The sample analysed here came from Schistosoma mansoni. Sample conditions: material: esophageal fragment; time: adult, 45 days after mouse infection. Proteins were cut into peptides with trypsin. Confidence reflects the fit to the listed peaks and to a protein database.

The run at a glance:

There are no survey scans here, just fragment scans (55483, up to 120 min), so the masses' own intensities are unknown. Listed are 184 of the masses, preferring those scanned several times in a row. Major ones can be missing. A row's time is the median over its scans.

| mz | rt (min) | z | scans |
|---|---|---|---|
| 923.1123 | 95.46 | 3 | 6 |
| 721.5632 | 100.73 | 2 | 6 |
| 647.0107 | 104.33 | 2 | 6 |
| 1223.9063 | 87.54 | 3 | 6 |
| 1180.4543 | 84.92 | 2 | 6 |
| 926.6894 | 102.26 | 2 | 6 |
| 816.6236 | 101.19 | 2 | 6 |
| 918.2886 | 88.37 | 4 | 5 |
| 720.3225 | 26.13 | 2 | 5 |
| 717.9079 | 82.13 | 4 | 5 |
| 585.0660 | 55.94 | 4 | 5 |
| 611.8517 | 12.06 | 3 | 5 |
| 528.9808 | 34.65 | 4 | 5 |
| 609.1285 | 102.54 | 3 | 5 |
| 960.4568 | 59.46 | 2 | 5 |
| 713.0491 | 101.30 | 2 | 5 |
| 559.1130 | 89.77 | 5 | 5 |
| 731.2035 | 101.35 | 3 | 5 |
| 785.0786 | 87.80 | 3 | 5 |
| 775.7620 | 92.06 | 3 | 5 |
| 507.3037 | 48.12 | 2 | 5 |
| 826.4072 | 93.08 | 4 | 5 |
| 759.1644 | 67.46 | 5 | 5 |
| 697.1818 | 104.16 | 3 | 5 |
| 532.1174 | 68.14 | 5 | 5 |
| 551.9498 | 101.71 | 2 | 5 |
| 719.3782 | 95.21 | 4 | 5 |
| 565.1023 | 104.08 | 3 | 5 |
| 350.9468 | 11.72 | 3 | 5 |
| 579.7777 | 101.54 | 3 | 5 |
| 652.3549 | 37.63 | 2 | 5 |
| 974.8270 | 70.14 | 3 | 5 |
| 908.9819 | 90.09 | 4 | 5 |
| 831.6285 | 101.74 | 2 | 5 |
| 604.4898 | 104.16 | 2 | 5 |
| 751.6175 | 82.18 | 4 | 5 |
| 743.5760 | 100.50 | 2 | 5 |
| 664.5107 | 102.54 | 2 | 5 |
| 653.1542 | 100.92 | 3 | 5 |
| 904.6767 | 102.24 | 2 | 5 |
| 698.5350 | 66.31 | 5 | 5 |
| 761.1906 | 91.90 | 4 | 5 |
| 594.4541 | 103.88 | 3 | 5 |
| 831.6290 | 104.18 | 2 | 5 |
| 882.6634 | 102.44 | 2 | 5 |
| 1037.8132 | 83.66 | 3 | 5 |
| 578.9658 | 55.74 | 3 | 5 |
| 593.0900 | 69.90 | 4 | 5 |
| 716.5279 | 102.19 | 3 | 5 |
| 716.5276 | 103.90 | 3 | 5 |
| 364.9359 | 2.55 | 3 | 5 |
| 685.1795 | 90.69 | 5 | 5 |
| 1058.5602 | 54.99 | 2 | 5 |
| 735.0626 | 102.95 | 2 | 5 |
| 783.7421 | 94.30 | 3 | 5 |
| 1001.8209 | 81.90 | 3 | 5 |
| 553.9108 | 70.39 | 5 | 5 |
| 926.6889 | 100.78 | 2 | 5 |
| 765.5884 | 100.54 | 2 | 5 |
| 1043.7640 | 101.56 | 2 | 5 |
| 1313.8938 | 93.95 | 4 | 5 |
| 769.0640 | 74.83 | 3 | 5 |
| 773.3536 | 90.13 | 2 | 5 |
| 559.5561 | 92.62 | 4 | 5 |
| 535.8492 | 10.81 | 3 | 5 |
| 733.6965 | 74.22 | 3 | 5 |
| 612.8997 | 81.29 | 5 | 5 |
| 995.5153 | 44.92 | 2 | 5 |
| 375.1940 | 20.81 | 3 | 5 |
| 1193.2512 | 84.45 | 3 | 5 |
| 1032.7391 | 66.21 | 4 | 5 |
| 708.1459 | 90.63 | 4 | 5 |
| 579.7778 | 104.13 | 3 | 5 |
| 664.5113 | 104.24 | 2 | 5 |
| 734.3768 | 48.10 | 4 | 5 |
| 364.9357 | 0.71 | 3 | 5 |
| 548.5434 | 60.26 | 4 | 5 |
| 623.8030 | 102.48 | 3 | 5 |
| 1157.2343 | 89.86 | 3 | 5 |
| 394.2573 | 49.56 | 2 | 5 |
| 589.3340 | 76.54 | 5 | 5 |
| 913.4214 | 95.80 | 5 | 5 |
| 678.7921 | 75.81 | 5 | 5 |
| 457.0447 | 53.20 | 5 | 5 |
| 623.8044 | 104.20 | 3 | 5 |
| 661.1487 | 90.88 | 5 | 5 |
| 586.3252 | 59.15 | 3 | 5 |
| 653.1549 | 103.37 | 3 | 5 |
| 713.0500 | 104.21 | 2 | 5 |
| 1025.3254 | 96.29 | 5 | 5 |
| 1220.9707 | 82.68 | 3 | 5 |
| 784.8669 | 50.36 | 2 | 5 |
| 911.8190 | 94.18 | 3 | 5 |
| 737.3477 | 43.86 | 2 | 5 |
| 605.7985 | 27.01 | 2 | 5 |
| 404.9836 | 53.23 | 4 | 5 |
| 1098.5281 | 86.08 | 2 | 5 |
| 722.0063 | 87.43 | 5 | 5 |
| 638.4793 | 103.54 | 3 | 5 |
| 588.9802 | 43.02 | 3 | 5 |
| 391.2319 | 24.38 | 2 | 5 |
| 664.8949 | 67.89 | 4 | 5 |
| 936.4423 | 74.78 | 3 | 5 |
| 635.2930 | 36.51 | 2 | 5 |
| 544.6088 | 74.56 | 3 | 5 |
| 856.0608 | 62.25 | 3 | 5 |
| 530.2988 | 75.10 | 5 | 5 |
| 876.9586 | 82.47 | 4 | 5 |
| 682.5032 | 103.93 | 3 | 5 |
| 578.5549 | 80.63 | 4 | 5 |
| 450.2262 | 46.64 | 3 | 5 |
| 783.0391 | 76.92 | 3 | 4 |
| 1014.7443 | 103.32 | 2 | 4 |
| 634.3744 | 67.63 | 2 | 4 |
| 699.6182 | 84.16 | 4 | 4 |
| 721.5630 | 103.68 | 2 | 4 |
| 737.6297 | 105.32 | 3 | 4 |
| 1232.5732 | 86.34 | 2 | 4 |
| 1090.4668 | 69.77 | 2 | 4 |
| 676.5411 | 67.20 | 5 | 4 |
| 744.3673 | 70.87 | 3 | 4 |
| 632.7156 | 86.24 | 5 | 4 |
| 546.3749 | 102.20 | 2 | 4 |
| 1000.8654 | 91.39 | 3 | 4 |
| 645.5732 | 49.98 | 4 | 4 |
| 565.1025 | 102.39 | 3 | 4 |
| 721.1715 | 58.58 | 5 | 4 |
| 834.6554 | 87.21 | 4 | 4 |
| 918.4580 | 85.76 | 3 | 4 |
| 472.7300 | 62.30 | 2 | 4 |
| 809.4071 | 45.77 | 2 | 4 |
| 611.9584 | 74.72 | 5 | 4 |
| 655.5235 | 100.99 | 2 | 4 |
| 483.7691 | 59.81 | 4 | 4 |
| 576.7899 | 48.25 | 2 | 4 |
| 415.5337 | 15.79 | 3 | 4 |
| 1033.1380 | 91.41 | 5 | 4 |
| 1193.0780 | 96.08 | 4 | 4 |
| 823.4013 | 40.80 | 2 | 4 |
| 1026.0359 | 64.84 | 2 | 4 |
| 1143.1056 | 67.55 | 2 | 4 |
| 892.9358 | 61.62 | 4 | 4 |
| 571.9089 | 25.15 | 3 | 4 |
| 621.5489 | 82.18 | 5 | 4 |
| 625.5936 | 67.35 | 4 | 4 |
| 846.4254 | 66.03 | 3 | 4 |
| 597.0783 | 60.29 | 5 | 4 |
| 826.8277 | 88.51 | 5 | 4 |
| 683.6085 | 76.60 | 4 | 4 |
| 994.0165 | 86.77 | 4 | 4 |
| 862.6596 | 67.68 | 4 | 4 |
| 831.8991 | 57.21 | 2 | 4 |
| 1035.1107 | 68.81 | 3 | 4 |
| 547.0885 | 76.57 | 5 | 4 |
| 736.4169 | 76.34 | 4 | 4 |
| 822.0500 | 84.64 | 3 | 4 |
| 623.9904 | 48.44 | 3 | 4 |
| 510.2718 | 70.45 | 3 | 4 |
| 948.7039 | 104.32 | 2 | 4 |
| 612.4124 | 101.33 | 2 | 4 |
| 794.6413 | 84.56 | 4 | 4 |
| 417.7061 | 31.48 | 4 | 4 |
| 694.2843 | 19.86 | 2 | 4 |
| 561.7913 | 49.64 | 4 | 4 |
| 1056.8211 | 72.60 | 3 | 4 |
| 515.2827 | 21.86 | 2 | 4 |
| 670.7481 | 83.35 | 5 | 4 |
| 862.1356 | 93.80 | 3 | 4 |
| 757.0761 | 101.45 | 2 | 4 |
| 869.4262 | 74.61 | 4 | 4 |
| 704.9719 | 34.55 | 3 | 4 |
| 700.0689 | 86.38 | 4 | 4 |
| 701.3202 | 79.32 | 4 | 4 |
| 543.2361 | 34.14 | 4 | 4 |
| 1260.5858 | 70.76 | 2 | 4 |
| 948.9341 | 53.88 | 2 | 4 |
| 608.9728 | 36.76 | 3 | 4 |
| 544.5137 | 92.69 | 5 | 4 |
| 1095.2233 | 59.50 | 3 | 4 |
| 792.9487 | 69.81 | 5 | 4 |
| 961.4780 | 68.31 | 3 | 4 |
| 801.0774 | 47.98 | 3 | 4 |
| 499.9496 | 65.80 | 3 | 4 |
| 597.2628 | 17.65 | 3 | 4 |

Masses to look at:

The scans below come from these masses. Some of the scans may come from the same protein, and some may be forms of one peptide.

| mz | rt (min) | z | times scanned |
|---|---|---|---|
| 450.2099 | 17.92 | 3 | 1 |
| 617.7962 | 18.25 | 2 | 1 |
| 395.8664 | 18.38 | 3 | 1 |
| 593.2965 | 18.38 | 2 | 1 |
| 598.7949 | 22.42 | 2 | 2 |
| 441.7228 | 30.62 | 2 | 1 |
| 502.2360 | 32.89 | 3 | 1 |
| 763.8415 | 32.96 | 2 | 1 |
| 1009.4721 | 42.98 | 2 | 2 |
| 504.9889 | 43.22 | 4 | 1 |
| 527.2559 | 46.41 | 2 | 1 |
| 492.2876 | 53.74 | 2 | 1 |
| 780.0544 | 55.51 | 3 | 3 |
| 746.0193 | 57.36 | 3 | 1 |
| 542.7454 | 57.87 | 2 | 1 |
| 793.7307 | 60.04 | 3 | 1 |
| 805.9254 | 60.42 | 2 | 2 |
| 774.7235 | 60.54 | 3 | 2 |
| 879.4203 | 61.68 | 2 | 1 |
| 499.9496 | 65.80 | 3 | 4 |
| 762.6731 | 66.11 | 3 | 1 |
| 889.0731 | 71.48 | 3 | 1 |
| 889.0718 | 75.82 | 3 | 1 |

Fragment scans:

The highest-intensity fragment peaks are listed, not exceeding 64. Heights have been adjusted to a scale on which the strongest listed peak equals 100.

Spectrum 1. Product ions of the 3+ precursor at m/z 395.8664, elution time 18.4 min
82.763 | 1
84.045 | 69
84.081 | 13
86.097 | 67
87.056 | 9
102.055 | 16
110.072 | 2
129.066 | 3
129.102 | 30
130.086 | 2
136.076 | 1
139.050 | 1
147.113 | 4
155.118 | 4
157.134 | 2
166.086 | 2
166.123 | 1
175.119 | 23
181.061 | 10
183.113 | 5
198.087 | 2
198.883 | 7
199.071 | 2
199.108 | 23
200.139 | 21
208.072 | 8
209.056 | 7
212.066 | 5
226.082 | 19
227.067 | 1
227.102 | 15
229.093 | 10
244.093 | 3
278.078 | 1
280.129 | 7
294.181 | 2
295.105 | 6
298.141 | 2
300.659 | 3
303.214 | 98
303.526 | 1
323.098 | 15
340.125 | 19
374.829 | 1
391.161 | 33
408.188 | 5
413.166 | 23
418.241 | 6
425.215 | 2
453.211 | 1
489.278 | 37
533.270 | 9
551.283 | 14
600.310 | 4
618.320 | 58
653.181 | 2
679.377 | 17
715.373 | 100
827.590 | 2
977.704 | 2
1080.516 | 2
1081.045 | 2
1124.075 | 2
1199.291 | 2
Peak labels:
175.12 → y1
303.21 → y2
418.24 → y3
489.28 → y4
618.32 → y5
715.37 → y6
244.09 → b2
600.31 → y5-H2O
300.66 → y5-H2O++
226.08 → b2-H2O
227.07 → b2-NH3
340.13 → b3-H2O
453.21 → b4-H2O
102.06 → a1
199.11 → int PE-CO
227.10 → int PE
229.09 → int NN
280.13 → int PEA-H2O
298.14 → int PEA
413.17 → int PEAD
84.05 → immonium E-H2O
84.08 → immonium K-NH3
86.10 → immonium L/I
87.06 → immonium N
What it could be:
- ENNIPEADKR 99%
Source protein: NADH dehydrogenase [ubiquinone] 1 beta subcomplex subunit 11, mitochondrial (G4LZR0)

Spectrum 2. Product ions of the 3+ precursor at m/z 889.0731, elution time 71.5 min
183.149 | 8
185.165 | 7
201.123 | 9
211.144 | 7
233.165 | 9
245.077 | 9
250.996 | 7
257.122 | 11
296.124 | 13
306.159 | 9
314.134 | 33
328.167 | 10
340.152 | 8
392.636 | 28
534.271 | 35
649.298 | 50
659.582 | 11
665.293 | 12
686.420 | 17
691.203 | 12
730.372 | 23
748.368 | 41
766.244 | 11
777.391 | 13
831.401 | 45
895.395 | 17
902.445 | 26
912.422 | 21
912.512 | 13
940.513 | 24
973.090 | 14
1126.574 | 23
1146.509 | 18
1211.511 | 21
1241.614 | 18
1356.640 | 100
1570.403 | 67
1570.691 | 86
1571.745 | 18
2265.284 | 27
Peak labels:
306.16 → y2
534.27 → y4
649.30 → y5
748.37 → y6
895.40 → y7
730.37 → b6
940.51 → b8
1126.57 → b9
1241.61 → b10
1356.64 → b11
831.40 → y7-CH4SO
902.45 → y8-CH4SO
1146.51 → y10-CH4SO
314.13 → b3-H2O
912.51 → a8
183.15 → int PI-CO
211.14 → int PI
245.08 → int DE
What it could be:
- (+42.01)-TSTIERPIWDDVDEAM(+15.99)VDEVMR 90%
Source protein: 26S protease regulatory subunit 6a, putative (G4M0R9)

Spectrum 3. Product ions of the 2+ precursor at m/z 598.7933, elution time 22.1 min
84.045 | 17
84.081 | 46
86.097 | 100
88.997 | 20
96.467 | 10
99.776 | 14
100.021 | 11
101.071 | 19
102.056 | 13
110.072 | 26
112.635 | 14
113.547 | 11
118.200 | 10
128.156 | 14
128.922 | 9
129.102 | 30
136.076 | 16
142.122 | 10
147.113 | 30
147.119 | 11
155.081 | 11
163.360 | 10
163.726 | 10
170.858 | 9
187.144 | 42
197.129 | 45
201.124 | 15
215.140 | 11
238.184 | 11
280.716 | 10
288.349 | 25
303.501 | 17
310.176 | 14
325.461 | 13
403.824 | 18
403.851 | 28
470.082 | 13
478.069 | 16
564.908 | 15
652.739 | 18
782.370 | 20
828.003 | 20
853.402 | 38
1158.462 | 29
Peak labels:
147.11 → y1
310.18 → y2
782.37 → y6
853.40 → y7
215.14 → b2
129.10 → y1-H2O
197.13 → b2-H2O
187.14 → a2
84.05 → immonium E-H2O
84.08 → immonium K-NH3
86.10 → immonium L/I
101.07 → immonium Q
102.06 → immonium E
136.08 → immonium Y
What it could be:
- LTEASEQQYK 99%
Source protein: GCV_T domain-containing protein (A0A3Q0KSV2)

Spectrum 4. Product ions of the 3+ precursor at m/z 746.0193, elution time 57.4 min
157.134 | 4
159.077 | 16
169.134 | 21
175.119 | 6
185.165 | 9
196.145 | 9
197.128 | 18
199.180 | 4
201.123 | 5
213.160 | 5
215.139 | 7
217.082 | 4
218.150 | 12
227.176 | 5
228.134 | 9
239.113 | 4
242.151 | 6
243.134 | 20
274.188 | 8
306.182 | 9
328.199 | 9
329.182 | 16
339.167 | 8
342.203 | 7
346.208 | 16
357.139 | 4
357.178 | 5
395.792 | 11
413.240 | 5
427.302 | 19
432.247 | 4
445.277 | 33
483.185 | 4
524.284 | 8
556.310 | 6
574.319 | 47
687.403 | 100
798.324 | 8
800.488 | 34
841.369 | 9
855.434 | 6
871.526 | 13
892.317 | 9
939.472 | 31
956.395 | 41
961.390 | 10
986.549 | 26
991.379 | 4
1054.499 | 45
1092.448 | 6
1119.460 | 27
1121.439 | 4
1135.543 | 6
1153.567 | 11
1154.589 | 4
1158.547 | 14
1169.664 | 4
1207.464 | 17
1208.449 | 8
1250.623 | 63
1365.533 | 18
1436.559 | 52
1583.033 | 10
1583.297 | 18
Peak labels:
218.15 → y2
346.21 → y3
445.28 → y4
574.32 → y5
687.40 → y6
800.49 → y7
871.53 → y8
986.55 → y9
159.08 → b2
841.37 → b8
956.40 → b9
1119.46 → b10
1365.53 → b12
1436.56 → b13
201.12 → y2-NH3
328.20 → y3-H2O
329.18 → y3-NH3
556.31 → y5-H2O
357.14 → b4-H2O
199.18 → int IL-CO
215.14 → int LE-CO
217.08 → int SE
227.18 → int IL
228.13 → int VQ
239.11 → int TH
243.13 → int LE
339.17 → int EVQ-H2O
342.20 → int LEV
357.18 → int EVQ
413.24 → int DAIL
483.19 → int THED
What it could be:
- SASEVTHEDYMDAILEVQAK 99%
Source protein: 26S protease regulatory subunit 6a, putative (G4M0R9)
Likely interfering peptide: QLPVDGNMITFTR/2 at m/z 746.39, with y1 175.12, b2 242.15, y4 524.28, y8 939.47, y9 1054.50, y10 1153.57, y11 1250.62

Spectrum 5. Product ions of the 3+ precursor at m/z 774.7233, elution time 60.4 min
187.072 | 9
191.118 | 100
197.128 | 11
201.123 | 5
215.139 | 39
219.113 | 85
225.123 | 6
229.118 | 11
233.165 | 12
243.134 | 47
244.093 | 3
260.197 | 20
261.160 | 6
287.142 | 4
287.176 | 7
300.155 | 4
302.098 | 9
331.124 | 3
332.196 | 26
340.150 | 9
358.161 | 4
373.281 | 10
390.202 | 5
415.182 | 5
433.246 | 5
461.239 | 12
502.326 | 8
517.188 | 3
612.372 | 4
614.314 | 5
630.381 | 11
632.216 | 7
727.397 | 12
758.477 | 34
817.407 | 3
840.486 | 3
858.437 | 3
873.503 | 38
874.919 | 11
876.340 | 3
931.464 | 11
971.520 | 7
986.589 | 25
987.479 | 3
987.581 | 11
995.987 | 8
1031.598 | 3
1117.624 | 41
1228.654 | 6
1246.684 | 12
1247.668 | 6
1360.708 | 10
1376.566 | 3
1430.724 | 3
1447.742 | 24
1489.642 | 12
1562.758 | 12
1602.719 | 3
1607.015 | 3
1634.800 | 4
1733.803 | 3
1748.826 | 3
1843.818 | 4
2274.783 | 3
Peak labels:
260.20 → y2
373.28 → y3
502.33 → y4
630.38 → y5
758.48 → y6
873.50 → y7
986.59 → y8
1117.62 → y9
1246.68 → y10
1360.71 → y11
1447.74 → y12
1562.76 → y13
817.41 → y14++
1748.83 → y15
874.92 → y15++
931.46 → y16++
995.99 → y17++
219.11 → b2
332.20 → b3
461.24 → b4
612.37 → y5-H2O
1228.65 → y10-H2O
1430.72 → y12-NH3
987.48 → y17-NH3++
191.12 → a2
433.25 → a4
187.07 → int DA
201.12 → int ID-CO
215.14 → int LE-CO
225.12 → int LE-H2O
229.12 → int ID
233.17 → int FL-CO
243.13 → int LE
244.09 → int NE
261.16 → int FL
300.16 → int IDA
302.10 → int DAD
331.12 → int SNE
340.15 → int EID-H2O
358.16 → int EID
390.20 → int FLE
415.18 → int IDAD
What it could be:
- AFLEIDADSNEMIDKQELIK 99%
Source protein: Tegument antigen (A12, P14202)

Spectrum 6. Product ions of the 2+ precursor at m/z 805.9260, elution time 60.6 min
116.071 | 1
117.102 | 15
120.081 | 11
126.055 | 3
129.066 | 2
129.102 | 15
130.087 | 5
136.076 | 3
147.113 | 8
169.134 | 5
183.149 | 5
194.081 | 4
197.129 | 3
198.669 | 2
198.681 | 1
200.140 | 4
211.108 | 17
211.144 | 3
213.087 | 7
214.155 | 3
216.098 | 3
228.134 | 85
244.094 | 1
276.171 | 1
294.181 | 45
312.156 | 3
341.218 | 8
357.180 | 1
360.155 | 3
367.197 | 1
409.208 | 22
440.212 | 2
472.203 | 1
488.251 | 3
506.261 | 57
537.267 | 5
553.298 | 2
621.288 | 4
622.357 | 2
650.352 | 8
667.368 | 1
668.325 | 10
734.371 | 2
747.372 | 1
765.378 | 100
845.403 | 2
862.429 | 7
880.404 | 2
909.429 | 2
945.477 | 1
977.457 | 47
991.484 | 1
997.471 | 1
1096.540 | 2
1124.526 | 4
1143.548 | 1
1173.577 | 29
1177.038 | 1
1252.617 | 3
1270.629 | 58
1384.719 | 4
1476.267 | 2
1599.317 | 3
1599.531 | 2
Peak labels:
147.11 → y1
294.18 → y2
409.21 → y3
506.26 → y4
621.29 → y5
734.37 → y6
862.43 → y7
977.46 → y8
1173.58 → y10
1270.63 → y11
228.13 → b2
341.22 → b3
129.10 → y1-H2O
130.09 → y1-NH3
276.17 → y2-H2O
488.25 → y4-H2O
845.40 → y7-NH3
1252.62 → y11-H2O
211.11 → b2-NH3
200.14 → a2
169.13 → int PV-CO
183.15 → int LP-CO
197.13 → int PV
211.14 → int LP
213.09 → int DP
216.10 → int DQ-CO
244.09 → int DQ
312.16 → int PVD
360.16 → int PDF
440.21 → int PVDQ
472.20 → int DQLD
537.27 → int PPVDQ
553.30 → int PVDQL
650.35 → int PPVDQL
668.33 → int PVDQLD
120.08 → immonium F
What it could be:
- VQLPPVDQLDPDFK 99%
Source protein: NADH dehydrogenase [ubiquinone] 1 beta subcomplex subunit 11, mitochondrial (G4LZR0)

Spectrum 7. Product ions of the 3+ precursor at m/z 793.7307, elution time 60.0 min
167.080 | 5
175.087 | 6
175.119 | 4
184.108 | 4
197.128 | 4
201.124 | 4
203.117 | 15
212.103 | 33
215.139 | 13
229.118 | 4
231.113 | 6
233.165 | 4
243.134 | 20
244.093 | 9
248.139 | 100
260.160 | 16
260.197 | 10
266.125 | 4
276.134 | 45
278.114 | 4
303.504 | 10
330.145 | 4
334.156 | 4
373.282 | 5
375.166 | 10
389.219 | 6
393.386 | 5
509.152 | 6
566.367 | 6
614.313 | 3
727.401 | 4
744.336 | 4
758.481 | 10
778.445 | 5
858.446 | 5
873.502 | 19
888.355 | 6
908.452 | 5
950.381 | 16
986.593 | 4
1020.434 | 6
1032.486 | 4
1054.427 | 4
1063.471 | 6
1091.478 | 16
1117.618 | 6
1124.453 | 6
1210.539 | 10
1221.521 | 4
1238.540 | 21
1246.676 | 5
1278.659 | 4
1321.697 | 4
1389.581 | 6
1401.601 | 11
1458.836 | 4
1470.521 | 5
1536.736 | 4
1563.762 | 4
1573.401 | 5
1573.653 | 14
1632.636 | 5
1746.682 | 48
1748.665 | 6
Peak labels:
260.20 → y2
373.28 → y3
758.48 → y6
873.50 → y7
986.59 → y8
1117.62 → y9
1246.68 → y10
276.13 → b2
389.22 → b3
248.14 → a2
What it could be:
- (+57.02)-AFLEIDADSNEMIDKQELIK 40%
Source protein: Tegument antigen (A12, P14202), if the peptide is right

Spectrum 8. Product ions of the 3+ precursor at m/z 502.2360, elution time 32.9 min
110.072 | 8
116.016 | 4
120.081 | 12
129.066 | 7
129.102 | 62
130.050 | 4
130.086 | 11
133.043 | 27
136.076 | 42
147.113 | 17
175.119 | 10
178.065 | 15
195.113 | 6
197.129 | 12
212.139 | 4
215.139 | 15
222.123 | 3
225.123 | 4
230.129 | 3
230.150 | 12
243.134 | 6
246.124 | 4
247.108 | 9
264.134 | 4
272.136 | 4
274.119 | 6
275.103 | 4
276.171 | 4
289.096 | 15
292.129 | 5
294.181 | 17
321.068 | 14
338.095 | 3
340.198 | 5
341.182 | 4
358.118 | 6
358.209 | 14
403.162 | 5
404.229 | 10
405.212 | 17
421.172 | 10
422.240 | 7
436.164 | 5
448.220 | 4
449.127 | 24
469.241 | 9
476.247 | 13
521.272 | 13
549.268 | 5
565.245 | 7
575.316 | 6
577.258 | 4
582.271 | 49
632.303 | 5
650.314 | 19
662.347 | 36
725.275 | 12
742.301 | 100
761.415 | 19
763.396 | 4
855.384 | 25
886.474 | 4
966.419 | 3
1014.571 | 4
Peak labels:
147.11 → y1
294.18 → y2
422.24 → y3
582.27 → y4
742.30 → y5
855.38 → y6
230.15 → b2
358.21 → b3
521.27 → b4
650.31 → b5
763.40 → b6
129.10 → y1-H2O
130.09 → y1-NH3
276.17 → y2-H2O
404.23 → y3-H2O
405.21 → y3-NH3
565.25 → y4-NH3
725.28 → y5-NH3
966.42 → y7-H2O
212.14 → b2-H2O
340.20 → b3-H2O
341.18 → b3-NH3
632.30 → b5-H2O
215.14 → int EI-CO
225.12 → int EI-H2O
243.13 → int EI
264.13 → int QY-CO
289.10 → int C(+57.02)Q
292.13 → int QY
321.07 → int C(+57.02)C(+57.02)
403.16 → int EIC(+57.02)
421.17 → int QYE
436.16 → int C(+57.02)QF
449.13 → int C(+57.02)C(+57.02)Q
549.27 → int KQYE
120.08 → immonium F
133.04 → immonium C(cam)
136.08 → immonium Y
What it could be:
- TKQYEIC(+57.02)C(+57.02)QFK 99%
Source protein: Tegument antigen (A12, P14202)

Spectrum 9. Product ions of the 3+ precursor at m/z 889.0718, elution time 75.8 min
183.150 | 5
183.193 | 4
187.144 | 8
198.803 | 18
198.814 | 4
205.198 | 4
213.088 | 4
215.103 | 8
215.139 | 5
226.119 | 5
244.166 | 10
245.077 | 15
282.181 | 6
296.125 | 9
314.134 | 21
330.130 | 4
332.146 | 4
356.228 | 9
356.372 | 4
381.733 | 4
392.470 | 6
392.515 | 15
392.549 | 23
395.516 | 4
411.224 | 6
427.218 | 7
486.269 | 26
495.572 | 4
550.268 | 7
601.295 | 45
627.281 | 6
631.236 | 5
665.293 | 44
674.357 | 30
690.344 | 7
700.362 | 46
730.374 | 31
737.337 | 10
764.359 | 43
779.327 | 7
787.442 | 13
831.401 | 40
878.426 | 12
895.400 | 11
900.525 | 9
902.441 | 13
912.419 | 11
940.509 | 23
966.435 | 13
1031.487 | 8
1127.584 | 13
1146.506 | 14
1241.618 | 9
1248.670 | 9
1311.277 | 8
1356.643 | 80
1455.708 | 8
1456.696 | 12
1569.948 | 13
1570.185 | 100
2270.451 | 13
Same precursor as scan 2, but 4 min later. A modification may sit on another residue here, which would move the fragments between the two sites. Shared peaks include scan 2's b6, b8, b10, b11 and y7.
Peak labels:
550.27 → y4
665.29 → y5
764.36 → y6
895.40 → y7
966.44 → y8
332.15 → b3
730.37 → b6
940.51 → b8
1241.62 → b10
1356.64 → b11
1455.71 → b12
486.27 → y4-CH4SO
601.30 → y5-CH4SO
700.36 → y6-CH4SO
831.40 → y7-CH4SO
902.44 → y8-CH4SO
1031.49 → y9-CH4SO
1146.51 → y10-CH4SO
213.09 → b2-H2O
314.13 → b3-H2O
427.22 → b4-H2O
330.13 → int DDV
627.28 → int PIWDD
What it could be:
- (+42.01)-TSTIERPIWDDVDEAMVDEVM(+15.99)R 99%
Source protein: 26S protease regulatory subunit 6a, putative (G4M0R9)

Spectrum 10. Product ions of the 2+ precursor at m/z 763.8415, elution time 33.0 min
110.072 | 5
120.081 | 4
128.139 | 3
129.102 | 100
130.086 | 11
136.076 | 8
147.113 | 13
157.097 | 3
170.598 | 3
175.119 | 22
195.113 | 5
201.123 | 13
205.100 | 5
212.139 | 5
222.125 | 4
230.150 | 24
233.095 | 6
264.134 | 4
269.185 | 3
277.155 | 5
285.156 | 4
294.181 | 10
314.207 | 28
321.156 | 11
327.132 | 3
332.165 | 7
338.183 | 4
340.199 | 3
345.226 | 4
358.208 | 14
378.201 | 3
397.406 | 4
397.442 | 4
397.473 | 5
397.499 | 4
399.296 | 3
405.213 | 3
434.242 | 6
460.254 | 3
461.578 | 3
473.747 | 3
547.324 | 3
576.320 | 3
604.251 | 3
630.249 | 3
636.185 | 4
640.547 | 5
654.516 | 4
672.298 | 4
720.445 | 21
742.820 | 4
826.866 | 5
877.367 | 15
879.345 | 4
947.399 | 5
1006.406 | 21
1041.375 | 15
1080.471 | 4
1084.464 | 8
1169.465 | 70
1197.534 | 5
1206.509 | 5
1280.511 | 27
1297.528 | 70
Compared with scan 8, the neutral mass is about 21.98 Da heavier. The peaks in common include that scan's b2, b3, y1 and y2. Shifted by that mass: scan 8's b5 to 672.30.
Peak labels:
147.11 → y1
294.18 → y2
1006.41 → y7
1169.47 → y8
1297.53 → y9
230.15 → b2
358.21 → b3
672.30 → b5
129.10 → y1-H2O
130.09 → y1-NH3
277.16 → y2-NH3
405.21 → y3-NH3
1280.51 → y9-NH3
212.14 → b2-H2O
340.20 → b3-H2O
120.08 → immonium F
136.08 → immonium Y
What it could be:
- TKQYEIC(+57.02)C(+57.02)QFK and a sodium ion in place of a proton (+21.982 Da), position not fixed by the fragments 90%
Source protein: Tegument antigen (A12, P14202)

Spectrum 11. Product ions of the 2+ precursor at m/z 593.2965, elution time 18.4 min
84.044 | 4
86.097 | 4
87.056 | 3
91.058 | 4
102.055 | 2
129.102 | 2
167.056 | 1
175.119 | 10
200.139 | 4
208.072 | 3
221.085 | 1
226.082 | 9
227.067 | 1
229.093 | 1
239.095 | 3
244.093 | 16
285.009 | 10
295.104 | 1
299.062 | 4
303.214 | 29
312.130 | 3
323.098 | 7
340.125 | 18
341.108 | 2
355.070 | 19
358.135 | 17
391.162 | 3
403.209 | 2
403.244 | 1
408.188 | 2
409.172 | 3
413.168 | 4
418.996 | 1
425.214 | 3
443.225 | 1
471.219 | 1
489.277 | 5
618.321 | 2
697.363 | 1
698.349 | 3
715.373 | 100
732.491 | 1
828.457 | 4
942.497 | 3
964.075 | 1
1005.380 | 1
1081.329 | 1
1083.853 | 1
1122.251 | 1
Same neutral mass as scan 1, at another charge and at about the same time. The peaks in common include scan 1's b2, y1, y2, y4, y5 and y6.
Peak labels:
175.12 → y1
303.21 → y2
489.28 → y4
618.32 → y5
715.37 → y6
828.46 → y7
942.50 → y8
244.09 → b2
358.14 → b3
471.22 → b4
697.36 → y6-H2O
698.35 → y6-NH3
226.08 → b2-H2O
227.07 → b2-NH3
340.13 → b3-H2O
341.11 → b3-NH3
102.06 → a1
443.23 → a4
229.09 → int NN
413.17 → int PEAD
84.04 → immonium E-H2O
86.10 → immonium L/I
87.06 → immonium N
What it could be:
- ENNIPEADKR 99%
Source protein: NADH dehydrogenase [ubiquinone] 1 beta subcomplex subunit 11, mitochondrial (G4LZR0)

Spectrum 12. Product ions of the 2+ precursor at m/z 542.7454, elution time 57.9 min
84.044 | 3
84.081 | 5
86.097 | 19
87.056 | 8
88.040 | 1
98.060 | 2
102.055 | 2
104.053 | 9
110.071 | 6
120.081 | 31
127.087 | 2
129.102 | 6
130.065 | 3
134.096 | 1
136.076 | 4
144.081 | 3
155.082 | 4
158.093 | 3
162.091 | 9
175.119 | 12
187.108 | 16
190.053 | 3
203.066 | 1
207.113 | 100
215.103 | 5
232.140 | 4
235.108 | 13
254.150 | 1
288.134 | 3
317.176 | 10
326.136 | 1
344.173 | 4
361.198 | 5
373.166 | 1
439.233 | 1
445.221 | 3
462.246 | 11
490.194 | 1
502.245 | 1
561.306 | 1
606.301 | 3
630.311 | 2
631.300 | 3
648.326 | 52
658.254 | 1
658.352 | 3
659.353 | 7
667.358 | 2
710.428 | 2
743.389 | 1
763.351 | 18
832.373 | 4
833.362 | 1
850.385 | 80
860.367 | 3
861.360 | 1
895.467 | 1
Peak labels:
175.12 → y1
361.20 → y2
462.25 → y3
648.33 → y4
763.35 → y5
850.39 → y6
235.11 → b2
158.09 → y1-NH3
344.17 → y2-NH3
445.22 → y3-NH3
630.31 → y4-H2O
631.30 → y4-NH3
832.37 → y6-H2O
833.36 → y6-NH3
207.11 → a2
203.07 → int SD
288.13 → int WT
490.19 → int SDWT
88.04 → immonium D
120.08 → immonium F
What it could be:
- SFSDWTWR 99%
Source protein: NADH dehydrogenase [ubiquinone] 1 beta subcomplex subunit 11, mitochondrial (G4LZR0)

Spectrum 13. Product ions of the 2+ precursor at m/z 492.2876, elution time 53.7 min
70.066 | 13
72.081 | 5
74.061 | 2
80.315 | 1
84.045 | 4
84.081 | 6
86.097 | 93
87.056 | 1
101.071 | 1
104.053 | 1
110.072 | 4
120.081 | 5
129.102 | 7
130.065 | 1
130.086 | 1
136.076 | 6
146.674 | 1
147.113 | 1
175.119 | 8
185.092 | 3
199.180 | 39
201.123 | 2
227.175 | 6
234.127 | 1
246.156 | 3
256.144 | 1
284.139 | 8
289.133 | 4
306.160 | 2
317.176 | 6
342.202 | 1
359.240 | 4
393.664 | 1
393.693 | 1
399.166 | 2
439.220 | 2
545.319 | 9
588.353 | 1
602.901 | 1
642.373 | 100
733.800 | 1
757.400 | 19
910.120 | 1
Peak labels:
175.12 → y1
246.16 → y2
359.24 → y3
545.32 → y4
642.37 → y5
757.40 → y6
227.18 → b2
342.20 → b3
199.18 → a2
256.14 → int PW-CO
284.14 → int PW
399.17 → int DPW
70.07 → immonium P
86.10 → immonium L/I
What it could be:
- LIDPWIAR 99%
Source protein: Tegument antigen (A12, P14202)

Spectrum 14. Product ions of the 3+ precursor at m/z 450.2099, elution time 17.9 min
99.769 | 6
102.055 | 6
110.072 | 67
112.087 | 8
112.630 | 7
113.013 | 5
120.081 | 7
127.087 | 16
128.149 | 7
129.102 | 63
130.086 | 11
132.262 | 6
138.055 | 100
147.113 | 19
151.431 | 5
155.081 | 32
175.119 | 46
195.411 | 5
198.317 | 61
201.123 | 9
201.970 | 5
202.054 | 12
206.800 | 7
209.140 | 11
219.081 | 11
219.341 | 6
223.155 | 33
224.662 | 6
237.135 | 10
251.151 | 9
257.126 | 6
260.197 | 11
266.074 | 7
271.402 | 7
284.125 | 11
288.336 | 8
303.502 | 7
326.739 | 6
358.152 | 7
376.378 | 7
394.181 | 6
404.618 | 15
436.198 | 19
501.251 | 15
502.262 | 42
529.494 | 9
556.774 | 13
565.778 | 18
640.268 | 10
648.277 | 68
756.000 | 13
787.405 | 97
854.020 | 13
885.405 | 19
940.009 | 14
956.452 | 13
Peak labels:
175.12 → y1
502.26 → y4
787.41 → y6
501.25 → y8++
565.78 → y9++
219.08 → b2
885.41 → y7-NH3
556.77 → y9-H2O++
155.08 → b2-CH4SO
284.13 → b3-CH4SO
102.06 → immonium E
112.09 → immonium R-NH3
What it could be:
- AM(+15.99)EVDERPTER 99%
Source protein: 26S protease regulatory subunit 6a, putative (G4M0R9)

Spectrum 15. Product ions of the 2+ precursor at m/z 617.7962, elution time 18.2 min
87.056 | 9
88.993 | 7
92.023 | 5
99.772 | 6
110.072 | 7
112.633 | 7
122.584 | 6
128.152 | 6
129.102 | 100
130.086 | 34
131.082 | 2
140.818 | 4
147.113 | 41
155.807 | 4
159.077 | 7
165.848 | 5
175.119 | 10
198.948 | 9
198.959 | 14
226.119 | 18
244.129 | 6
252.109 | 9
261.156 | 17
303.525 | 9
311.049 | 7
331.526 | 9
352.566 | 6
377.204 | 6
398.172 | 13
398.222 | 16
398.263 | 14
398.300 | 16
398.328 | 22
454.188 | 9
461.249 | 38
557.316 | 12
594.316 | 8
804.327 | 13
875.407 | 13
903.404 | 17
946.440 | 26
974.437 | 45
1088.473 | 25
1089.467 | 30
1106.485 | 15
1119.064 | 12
Peak labels:
147.11 → y1
261.16 → y2
159.08 → b2
804.33 → b7
903.40 → b8
974.44 → b9
1088.47 → b10
129.10 → y1-H2O
130.09 → y1-NH3
244.13 → y2-NH3
131.08 → a2
875.41 → a8
946.44 → a9
87.06 → immonium N
1089.47 → b10 isotope
What it could be:
- TGNDMREVANK 98%
Source protein: Tegument antigen (A12, P14202)

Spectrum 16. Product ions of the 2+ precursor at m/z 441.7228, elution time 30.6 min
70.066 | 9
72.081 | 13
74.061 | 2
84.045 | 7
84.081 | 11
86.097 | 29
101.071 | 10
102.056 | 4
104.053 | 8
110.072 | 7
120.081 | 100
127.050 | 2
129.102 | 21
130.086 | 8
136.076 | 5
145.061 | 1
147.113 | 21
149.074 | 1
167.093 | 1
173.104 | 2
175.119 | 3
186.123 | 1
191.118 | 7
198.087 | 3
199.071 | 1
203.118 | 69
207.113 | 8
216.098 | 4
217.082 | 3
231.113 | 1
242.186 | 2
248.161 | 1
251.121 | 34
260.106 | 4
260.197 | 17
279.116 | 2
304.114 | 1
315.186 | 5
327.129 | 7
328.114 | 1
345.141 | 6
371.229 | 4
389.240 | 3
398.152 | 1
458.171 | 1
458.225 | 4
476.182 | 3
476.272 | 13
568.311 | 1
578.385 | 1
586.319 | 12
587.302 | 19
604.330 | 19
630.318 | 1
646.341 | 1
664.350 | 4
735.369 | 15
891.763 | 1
Peak labels:
147.11 → y1
260.20 → y2
389.24 → y3
476.27 → y4
604.33 → y5
735.37 → y6
279.12 → b2
129.10 → y1-H2O
130.09 → y1-NH3
242.19 → y2-H2O
371.23 → y3-H2O
586.32 → y5-H2O
587.30 → y5-NH3
251.12 → a2
198.09 → int QS-H2O
199.07 → int SE-H2O
216.10 → int QS
217.08 → int SE
260.11 → int MQ
327.13 → int QSE-H2O
345.14 → int QSE
458.23 → int QSEL
476.18 → int MQSE
84.05 → immonium E-H2O
84.08 → immonium K-NH3
86.10 → immonium L/I
101.07 → immonium Q
102.06 → immonium E
104.05 → immonium M
120.08 → immonium F
What it could be:
- FMQSELK 99%
Source protein: 26S protease regulatory subunit 6a, putative (G4M0R9)

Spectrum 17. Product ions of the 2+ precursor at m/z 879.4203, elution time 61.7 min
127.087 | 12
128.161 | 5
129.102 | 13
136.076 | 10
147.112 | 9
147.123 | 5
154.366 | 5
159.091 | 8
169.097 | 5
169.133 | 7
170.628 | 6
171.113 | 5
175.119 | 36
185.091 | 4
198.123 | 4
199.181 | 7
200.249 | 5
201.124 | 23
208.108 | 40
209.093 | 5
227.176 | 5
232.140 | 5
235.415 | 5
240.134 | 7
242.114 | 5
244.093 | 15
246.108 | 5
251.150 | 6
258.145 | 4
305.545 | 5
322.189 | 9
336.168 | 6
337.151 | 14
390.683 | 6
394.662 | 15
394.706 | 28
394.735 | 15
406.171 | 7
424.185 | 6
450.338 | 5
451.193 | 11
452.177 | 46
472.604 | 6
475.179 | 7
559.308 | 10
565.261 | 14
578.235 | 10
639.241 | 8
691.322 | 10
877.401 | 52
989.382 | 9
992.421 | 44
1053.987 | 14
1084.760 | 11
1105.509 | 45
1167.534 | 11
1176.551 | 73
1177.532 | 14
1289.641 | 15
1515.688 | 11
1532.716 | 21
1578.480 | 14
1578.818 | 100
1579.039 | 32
Peak labels:
175.12 → y1
578.24 → y4
691.32 → y5
877.40 → y6
992.42 → y7
1105.51 → y8
1176.55 → y9
1289.64 → y10
1532.72 → y12
1515.69 → y12-NH3
208.11 → b2-H2O
209.09 → b2-NH3
336.17 → b3-H2O
337.15 → b3-NH3
451.19 → b4-H2O
452.18 → b4-NH3
565.26 → b5-NH3
198.12 → a2
244.09 → int QD
159.09 → immonium W
What it could be:
- QPQDIAIDWIQC(+57.02)DR 99%
Source protein: FHA domain-containing protein (A0A5K4F323)

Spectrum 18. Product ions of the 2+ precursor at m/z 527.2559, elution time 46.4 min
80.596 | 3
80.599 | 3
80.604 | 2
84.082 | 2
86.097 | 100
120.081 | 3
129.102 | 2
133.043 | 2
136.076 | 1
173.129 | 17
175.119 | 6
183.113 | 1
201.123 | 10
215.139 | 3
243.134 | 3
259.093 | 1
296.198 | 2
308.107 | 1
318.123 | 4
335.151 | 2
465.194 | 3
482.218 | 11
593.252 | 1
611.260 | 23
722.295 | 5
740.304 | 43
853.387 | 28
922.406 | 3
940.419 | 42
Peak labels:
175.12 → y1
335.15 → y2
482.22 → y3
611.26 → y4
740.30 → y5
853.39 → y6
940.42 → y7
201.12 → b2
318.12 → y2-NH3
465.19 → y3-NH3
593.25 → y4-H2O
722.30 → y5-H2O
922.41 → y7-H2O
183.11 → b2-H2O
296.20 → b3-H2O
173.13 → a2
215.14 → int IE-CO
243.13 → int IE
259.09 → int EE
308.11 → int FC(+57.02)
86.10 → immonium L/I
120.08 → immonium F
133.04 → immonium C(cam)
What it could be:
- ISIEEFC(+57.02)R 99%
Source protein: Tegument antigen (A12, P14202)

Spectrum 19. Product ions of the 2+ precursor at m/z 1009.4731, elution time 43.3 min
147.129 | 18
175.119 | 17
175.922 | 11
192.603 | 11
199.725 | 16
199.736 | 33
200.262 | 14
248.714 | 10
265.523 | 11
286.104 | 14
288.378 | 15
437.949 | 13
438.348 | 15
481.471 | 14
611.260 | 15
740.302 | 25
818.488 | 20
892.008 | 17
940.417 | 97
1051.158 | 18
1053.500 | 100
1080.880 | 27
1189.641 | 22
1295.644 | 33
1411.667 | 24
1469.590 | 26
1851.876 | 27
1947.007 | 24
Peak labels:
175.12 → y1
611.26 → y4
740.30 → y5
940.42 → y7
1053.50 → y8
1295.64 → y10
What it could be:
- FDTDKDNKISIEEFC(+57.02)R at M+1 90%
Source protein: Tegument antigen (A12, P14202)

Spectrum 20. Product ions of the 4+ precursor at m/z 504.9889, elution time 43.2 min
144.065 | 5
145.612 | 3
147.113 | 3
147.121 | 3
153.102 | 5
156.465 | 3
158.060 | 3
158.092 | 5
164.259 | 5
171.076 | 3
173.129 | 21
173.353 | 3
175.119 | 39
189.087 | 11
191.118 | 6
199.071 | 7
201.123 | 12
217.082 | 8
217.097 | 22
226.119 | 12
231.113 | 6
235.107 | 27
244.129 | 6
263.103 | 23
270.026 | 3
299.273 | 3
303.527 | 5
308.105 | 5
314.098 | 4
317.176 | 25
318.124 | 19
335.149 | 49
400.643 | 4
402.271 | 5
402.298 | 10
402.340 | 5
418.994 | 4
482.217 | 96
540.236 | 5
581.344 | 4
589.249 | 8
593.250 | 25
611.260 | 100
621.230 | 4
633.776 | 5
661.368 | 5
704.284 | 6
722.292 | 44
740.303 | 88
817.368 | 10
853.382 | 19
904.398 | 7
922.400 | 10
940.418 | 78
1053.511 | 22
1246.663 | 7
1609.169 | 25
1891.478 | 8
Compared with scan 18, the neutral mass is about 963.43 Da heavier. Recurring here: scan 18's y1, y2, y3, y4, y5, y6 and y7.
Peak labels:
175.12 → y1
335.15 → y2
482.22 → y3
611.26 → y4
740.30 → y5
853.38 → y6
940.42 → y7
1053.51 → y8
263.10 → b2
722.29 → b6
158.09 → y1-NH3
318.12 → y2-NH3
593.25 → y4-H2O
922.40 → y7-H2O
704.28 → b6-H2O
235.11 → a2
173.13 → int IS-CO
189.09 → int DT-CO
199.07 → int DT-H2O
201.12 → int IS
217.08 → int DT
244.13 → int DK
308.11 → int FC(+57.02)
What it could be:
- FDTDKDNKISIEEFC(+57.02)R 99%
Source protein: Tegument antigen (A12, P14202)

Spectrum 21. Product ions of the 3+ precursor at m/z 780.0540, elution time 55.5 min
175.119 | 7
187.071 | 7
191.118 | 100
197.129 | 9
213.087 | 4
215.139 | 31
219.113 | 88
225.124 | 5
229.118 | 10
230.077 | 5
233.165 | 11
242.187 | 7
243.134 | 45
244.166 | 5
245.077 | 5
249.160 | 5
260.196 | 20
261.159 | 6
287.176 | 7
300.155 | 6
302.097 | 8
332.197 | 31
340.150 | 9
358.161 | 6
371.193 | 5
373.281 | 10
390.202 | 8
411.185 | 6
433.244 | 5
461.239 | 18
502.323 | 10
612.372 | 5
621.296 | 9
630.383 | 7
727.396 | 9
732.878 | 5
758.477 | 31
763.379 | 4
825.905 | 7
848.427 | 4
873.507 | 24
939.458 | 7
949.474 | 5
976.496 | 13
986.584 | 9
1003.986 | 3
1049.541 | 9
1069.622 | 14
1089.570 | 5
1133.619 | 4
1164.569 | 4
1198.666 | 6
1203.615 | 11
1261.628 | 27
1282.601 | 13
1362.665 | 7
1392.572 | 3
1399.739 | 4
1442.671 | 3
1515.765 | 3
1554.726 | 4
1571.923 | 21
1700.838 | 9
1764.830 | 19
Against scan 5, the neutral mass is about 15.99 Da heavier. Recurring here: that scan's b4, y2, y3, y4, y5, y6, y7 and y8. Moved by the same mass, divided by the ion's charge: scan 5's y9 to 1133.62, y15 to 1764.83, y16++ to 939.46, y17++ to 1003.99.
Peak labels:
260.20 → y2
373.28 → y3
502.32 → y4
630.38 → y5
758.48 → y6
873.51 → y7
986.58 → y8
1133.62 → y9
1764.83 → y15
939.46 → y16++
1003.99 → y17++
219.11 → b2
332.20 → b3
461.24 → b4
242.19 → y2-H2O
612.37 → y5-H2O
1069.62 → y9-CH4SO
1198.67 → y10-CH4SO
1399.74 → y12-CH4SO
1700.84 → y15-CH4SO
191.12 → a2
433.24 → a4
187.07 → int DA
215.14 → int LE-CO
225.12 → int LE-H2O
229.12 → int ID
233.17 → int FL-CO
243.13 → int LE
261.16 → int FL
300.16 → int IDA
302.10 → int DAD
340.15 → int EID-H2O
358.16 → int EID
371.19 → int QEL
390.20 → int FLE
What it could be:
- AFLEIDADSNEM(+15.99)IDKQELIK 99%
Source protein: Tegument antigen (A12, P14202)

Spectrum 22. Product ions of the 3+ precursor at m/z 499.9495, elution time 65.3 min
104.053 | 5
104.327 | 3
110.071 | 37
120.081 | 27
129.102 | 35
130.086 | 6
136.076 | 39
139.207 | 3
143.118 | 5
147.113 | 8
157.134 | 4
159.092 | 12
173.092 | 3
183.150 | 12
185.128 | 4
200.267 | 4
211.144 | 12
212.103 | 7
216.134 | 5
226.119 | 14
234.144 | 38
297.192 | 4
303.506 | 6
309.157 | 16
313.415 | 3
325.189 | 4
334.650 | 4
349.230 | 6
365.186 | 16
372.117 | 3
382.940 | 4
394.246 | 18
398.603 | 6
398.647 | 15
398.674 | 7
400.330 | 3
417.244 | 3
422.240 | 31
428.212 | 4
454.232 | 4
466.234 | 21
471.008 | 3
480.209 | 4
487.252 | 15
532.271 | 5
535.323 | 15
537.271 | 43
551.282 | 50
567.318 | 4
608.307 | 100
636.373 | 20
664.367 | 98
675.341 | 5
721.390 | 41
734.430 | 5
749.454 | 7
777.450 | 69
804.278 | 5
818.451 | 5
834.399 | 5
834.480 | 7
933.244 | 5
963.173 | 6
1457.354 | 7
Peak labels:
147.11 → y1
234.14 → y2
365.19 → y3
466.23 → y4
537.27 → y5
608.31 → y6
721.39 → y7
834.48 → y8
211.14 → b2
422.24 → b4
535.32 → b5
664.37 → b6
777.45 → b7
129.10 → y1-H2O
130.09 → y1-NH3
216.13 → y2-H2O
183.15 → a2
394.25 → a4
636.37 → a6
749.45 → a7
157.13 → int IA-CO
173.09 → int AT
185.13 → int IA
212.10 → int PN
309.16 → int PPN
325.19 → int PNI
454.23 → int PNIE
551.28 → int PPNIE
567.32 → int PNIEI
104.05 → immonium M
What it could be:
- LPPNIEIIAATMSK 99%
Source protein: Tegument antigen (A12, P14202)

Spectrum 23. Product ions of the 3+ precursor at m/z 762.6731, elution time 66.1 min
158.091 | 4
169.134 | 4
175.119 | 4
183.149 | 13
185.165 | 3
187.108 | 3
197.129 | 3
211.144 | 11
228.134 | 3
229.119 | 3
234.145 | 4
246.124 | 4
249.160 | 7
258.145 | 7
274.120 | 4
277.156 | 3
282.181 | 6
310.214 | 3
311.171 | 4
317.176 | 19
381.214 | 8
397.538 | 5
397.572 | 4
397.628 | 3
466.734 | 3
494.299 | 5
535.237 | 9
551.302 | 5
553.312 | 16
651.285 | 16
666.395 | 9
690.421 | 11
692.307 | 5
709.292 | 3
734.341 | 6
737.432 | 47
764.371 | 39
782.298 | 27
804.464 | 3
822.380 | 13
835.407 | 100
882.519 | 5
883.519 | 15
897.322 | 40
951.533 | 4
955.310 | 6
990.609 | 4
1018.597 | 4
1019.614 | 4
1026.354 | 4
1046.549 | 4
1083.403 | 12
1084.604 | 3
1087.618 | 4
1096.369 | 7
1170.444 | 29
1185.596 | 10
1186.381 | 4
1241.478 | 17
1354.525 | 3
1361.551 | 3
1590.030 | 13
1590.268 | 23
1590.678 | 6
Peak labels:
535.24 → y5
782.30 → y7
897.32 → y8
1083.40 → y9
1170.44 → y10
1241.48 → y11
651.29 → b5
764.37 → b6
835.41 → b7
466.73 → b8++
258.15 → y2-H2O
553.31 → b5-H3PO4
277.16 → b5-H3PO4++
666.40 → b6-H3PO4
737.43 → b7-H3PO4
1018.60 → b10-H3PO4
1185.60 → b11-H2O
183.15 → int PL-CO
211.14 → int PL
229.12 → int LD
246.12 → int SW-CO
274.12 → int SW
282.18 → int IAP
What it could be:
- RVS(+79.97)LDIAPLASWDSC(+57.02)SGDEK 95%
Source protein: Putative 6-phosphofructo-2-kinase/fructose-2,6-bisphosph at ase (G4VSL5)

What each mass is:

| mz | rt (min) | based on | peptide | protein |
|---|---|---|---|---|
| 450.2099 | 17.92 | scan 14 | AM(+15.99)EVDERPTER | 26S protease regulatory subunit 6a, putative (G4M0R9) |
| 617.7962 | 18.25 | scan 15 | TGNDMREVANK | A12 |
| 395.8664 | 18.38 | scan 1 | ENNIPEADKR | NADH dehydrogenase [ubiquinone] 1 beta subcomplex subunit 11, mitochondrial (G4LZR0) |
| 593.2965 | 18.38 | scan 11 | ENNIPEADKR | NADH dehydrogenase [ubiquinone] 1 beta subcomplex subunit 11, mitochondrial (G4LZR0) |
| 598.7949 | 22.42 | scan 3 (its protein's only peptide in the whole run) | LTEASEQQYK | GCV_T domain-containing protein (A0A3Q0KSV2) (rests on one peptide) |
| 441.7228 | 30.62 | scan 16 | FMQSELK | 26S protease regulatory subunit 6a, putative (G4M0R9) |
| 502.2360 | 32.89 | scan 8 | TKQYEIC(+57.02)C(+57.02)QFK | A12 |
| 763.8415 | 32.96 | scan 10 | TKQYEIC(+57.02)C(+57.02)QFK with a sodium ion in place of a proton (+21.982 Da) (unlocalised) | A12 |
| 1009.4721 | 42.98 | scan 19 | FDTDKDNKISIEEFC(+57.02)R at M+1 | A12 |
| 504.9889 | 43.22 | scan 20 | FDTDKDNKISIEEFC(+57.02)R | A12 |
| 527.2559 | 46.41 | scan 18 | ISIEEFC(+57.02)R | A12 |
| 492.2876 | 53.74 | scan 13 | LIDPWIAR | A12 |
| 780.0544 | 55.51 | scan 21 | AFLEIDADSNEM(+15.99)IDKQELIK | A12 |
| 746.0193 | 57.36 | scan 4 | SASEVTHEDYMDAILEVQAK | 26S protease regulatory subunit 6a, putative (G4M0R9) |
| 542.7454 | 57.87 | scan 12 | SFSDWTWR | NADH dehydrogenase [ubiquinone] 1 beta subcomplex subunit 11, mitochondrial (G4LZR0) |
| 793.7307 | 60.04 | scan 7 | (+57.02)-AFLEIDADSNEMIDKQELIK (only a guess) | A12, if the peptide is right |
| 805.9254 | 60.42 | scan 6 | VQLPPVDQLDPDFK | NADH dehydrogenase [ubiquinone] 1 beta subcomplex subunit 11, mitochondrial (G4LZR0) |
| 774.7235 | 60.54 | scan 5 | AFLEIDADSNEMIDKQELIK | A12 |
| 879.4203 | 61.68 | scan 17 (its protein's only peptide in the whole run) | QPQDIAIDWIQC(+57.02)DR | FHA domain-containing protein (A0A5K4F323) (rests on one peptide) |
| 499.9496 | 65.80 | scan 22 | LPPNIEIIAATMSK | A12 |
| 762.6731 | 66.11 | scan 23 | RVS(+79.97)LDIAPLASWDSC(+57.02)SGDEK | Putative 6-phosphofructo-2-kinase/fructose-2,6-bisphosph at ase (G4VSL5) |
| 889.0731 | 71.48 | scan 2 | (+42.01)-TSTIERPIWDDVDEAM(+15.99)VDEVMR | 26S protease regulatory subunit 6a, putative (G4M0R9) |
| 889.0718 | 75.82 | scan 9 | (+42.01)-TSTIERPIWDDVDEAMVDEVM(+15.99)R | 26S protease regulatory subunit 6a, putative (G4M0R9) |

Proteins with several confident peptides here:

- Scans 1, 6, 11 and 12: 3 peptides of NADH dehydrogenase [ubiquinone] 1 beta subcomplex subunit 11, mitochondrial (G4LZR0). These scans cover residues 51-60, 116-123 and 150-163 of its 166 residues.
- Scans 2, 4, 9, 14 and 16: 4 peptides of 26S protease regulatory subunit 6a, putative (G4M0R9). These scans cover residues 2-23, 42-48, 163-173 and 400-419 of its 428 residues.
- Scans 5, 8, 10, 13, 15, 18, 19, 20, 21 and 22: 7 peptides of Tegument antigen (A12, P14202). These scans cover residues 16-35, 46-69, 96-120 and 129-139 of its 190 residues. Scan 7 may belong here too.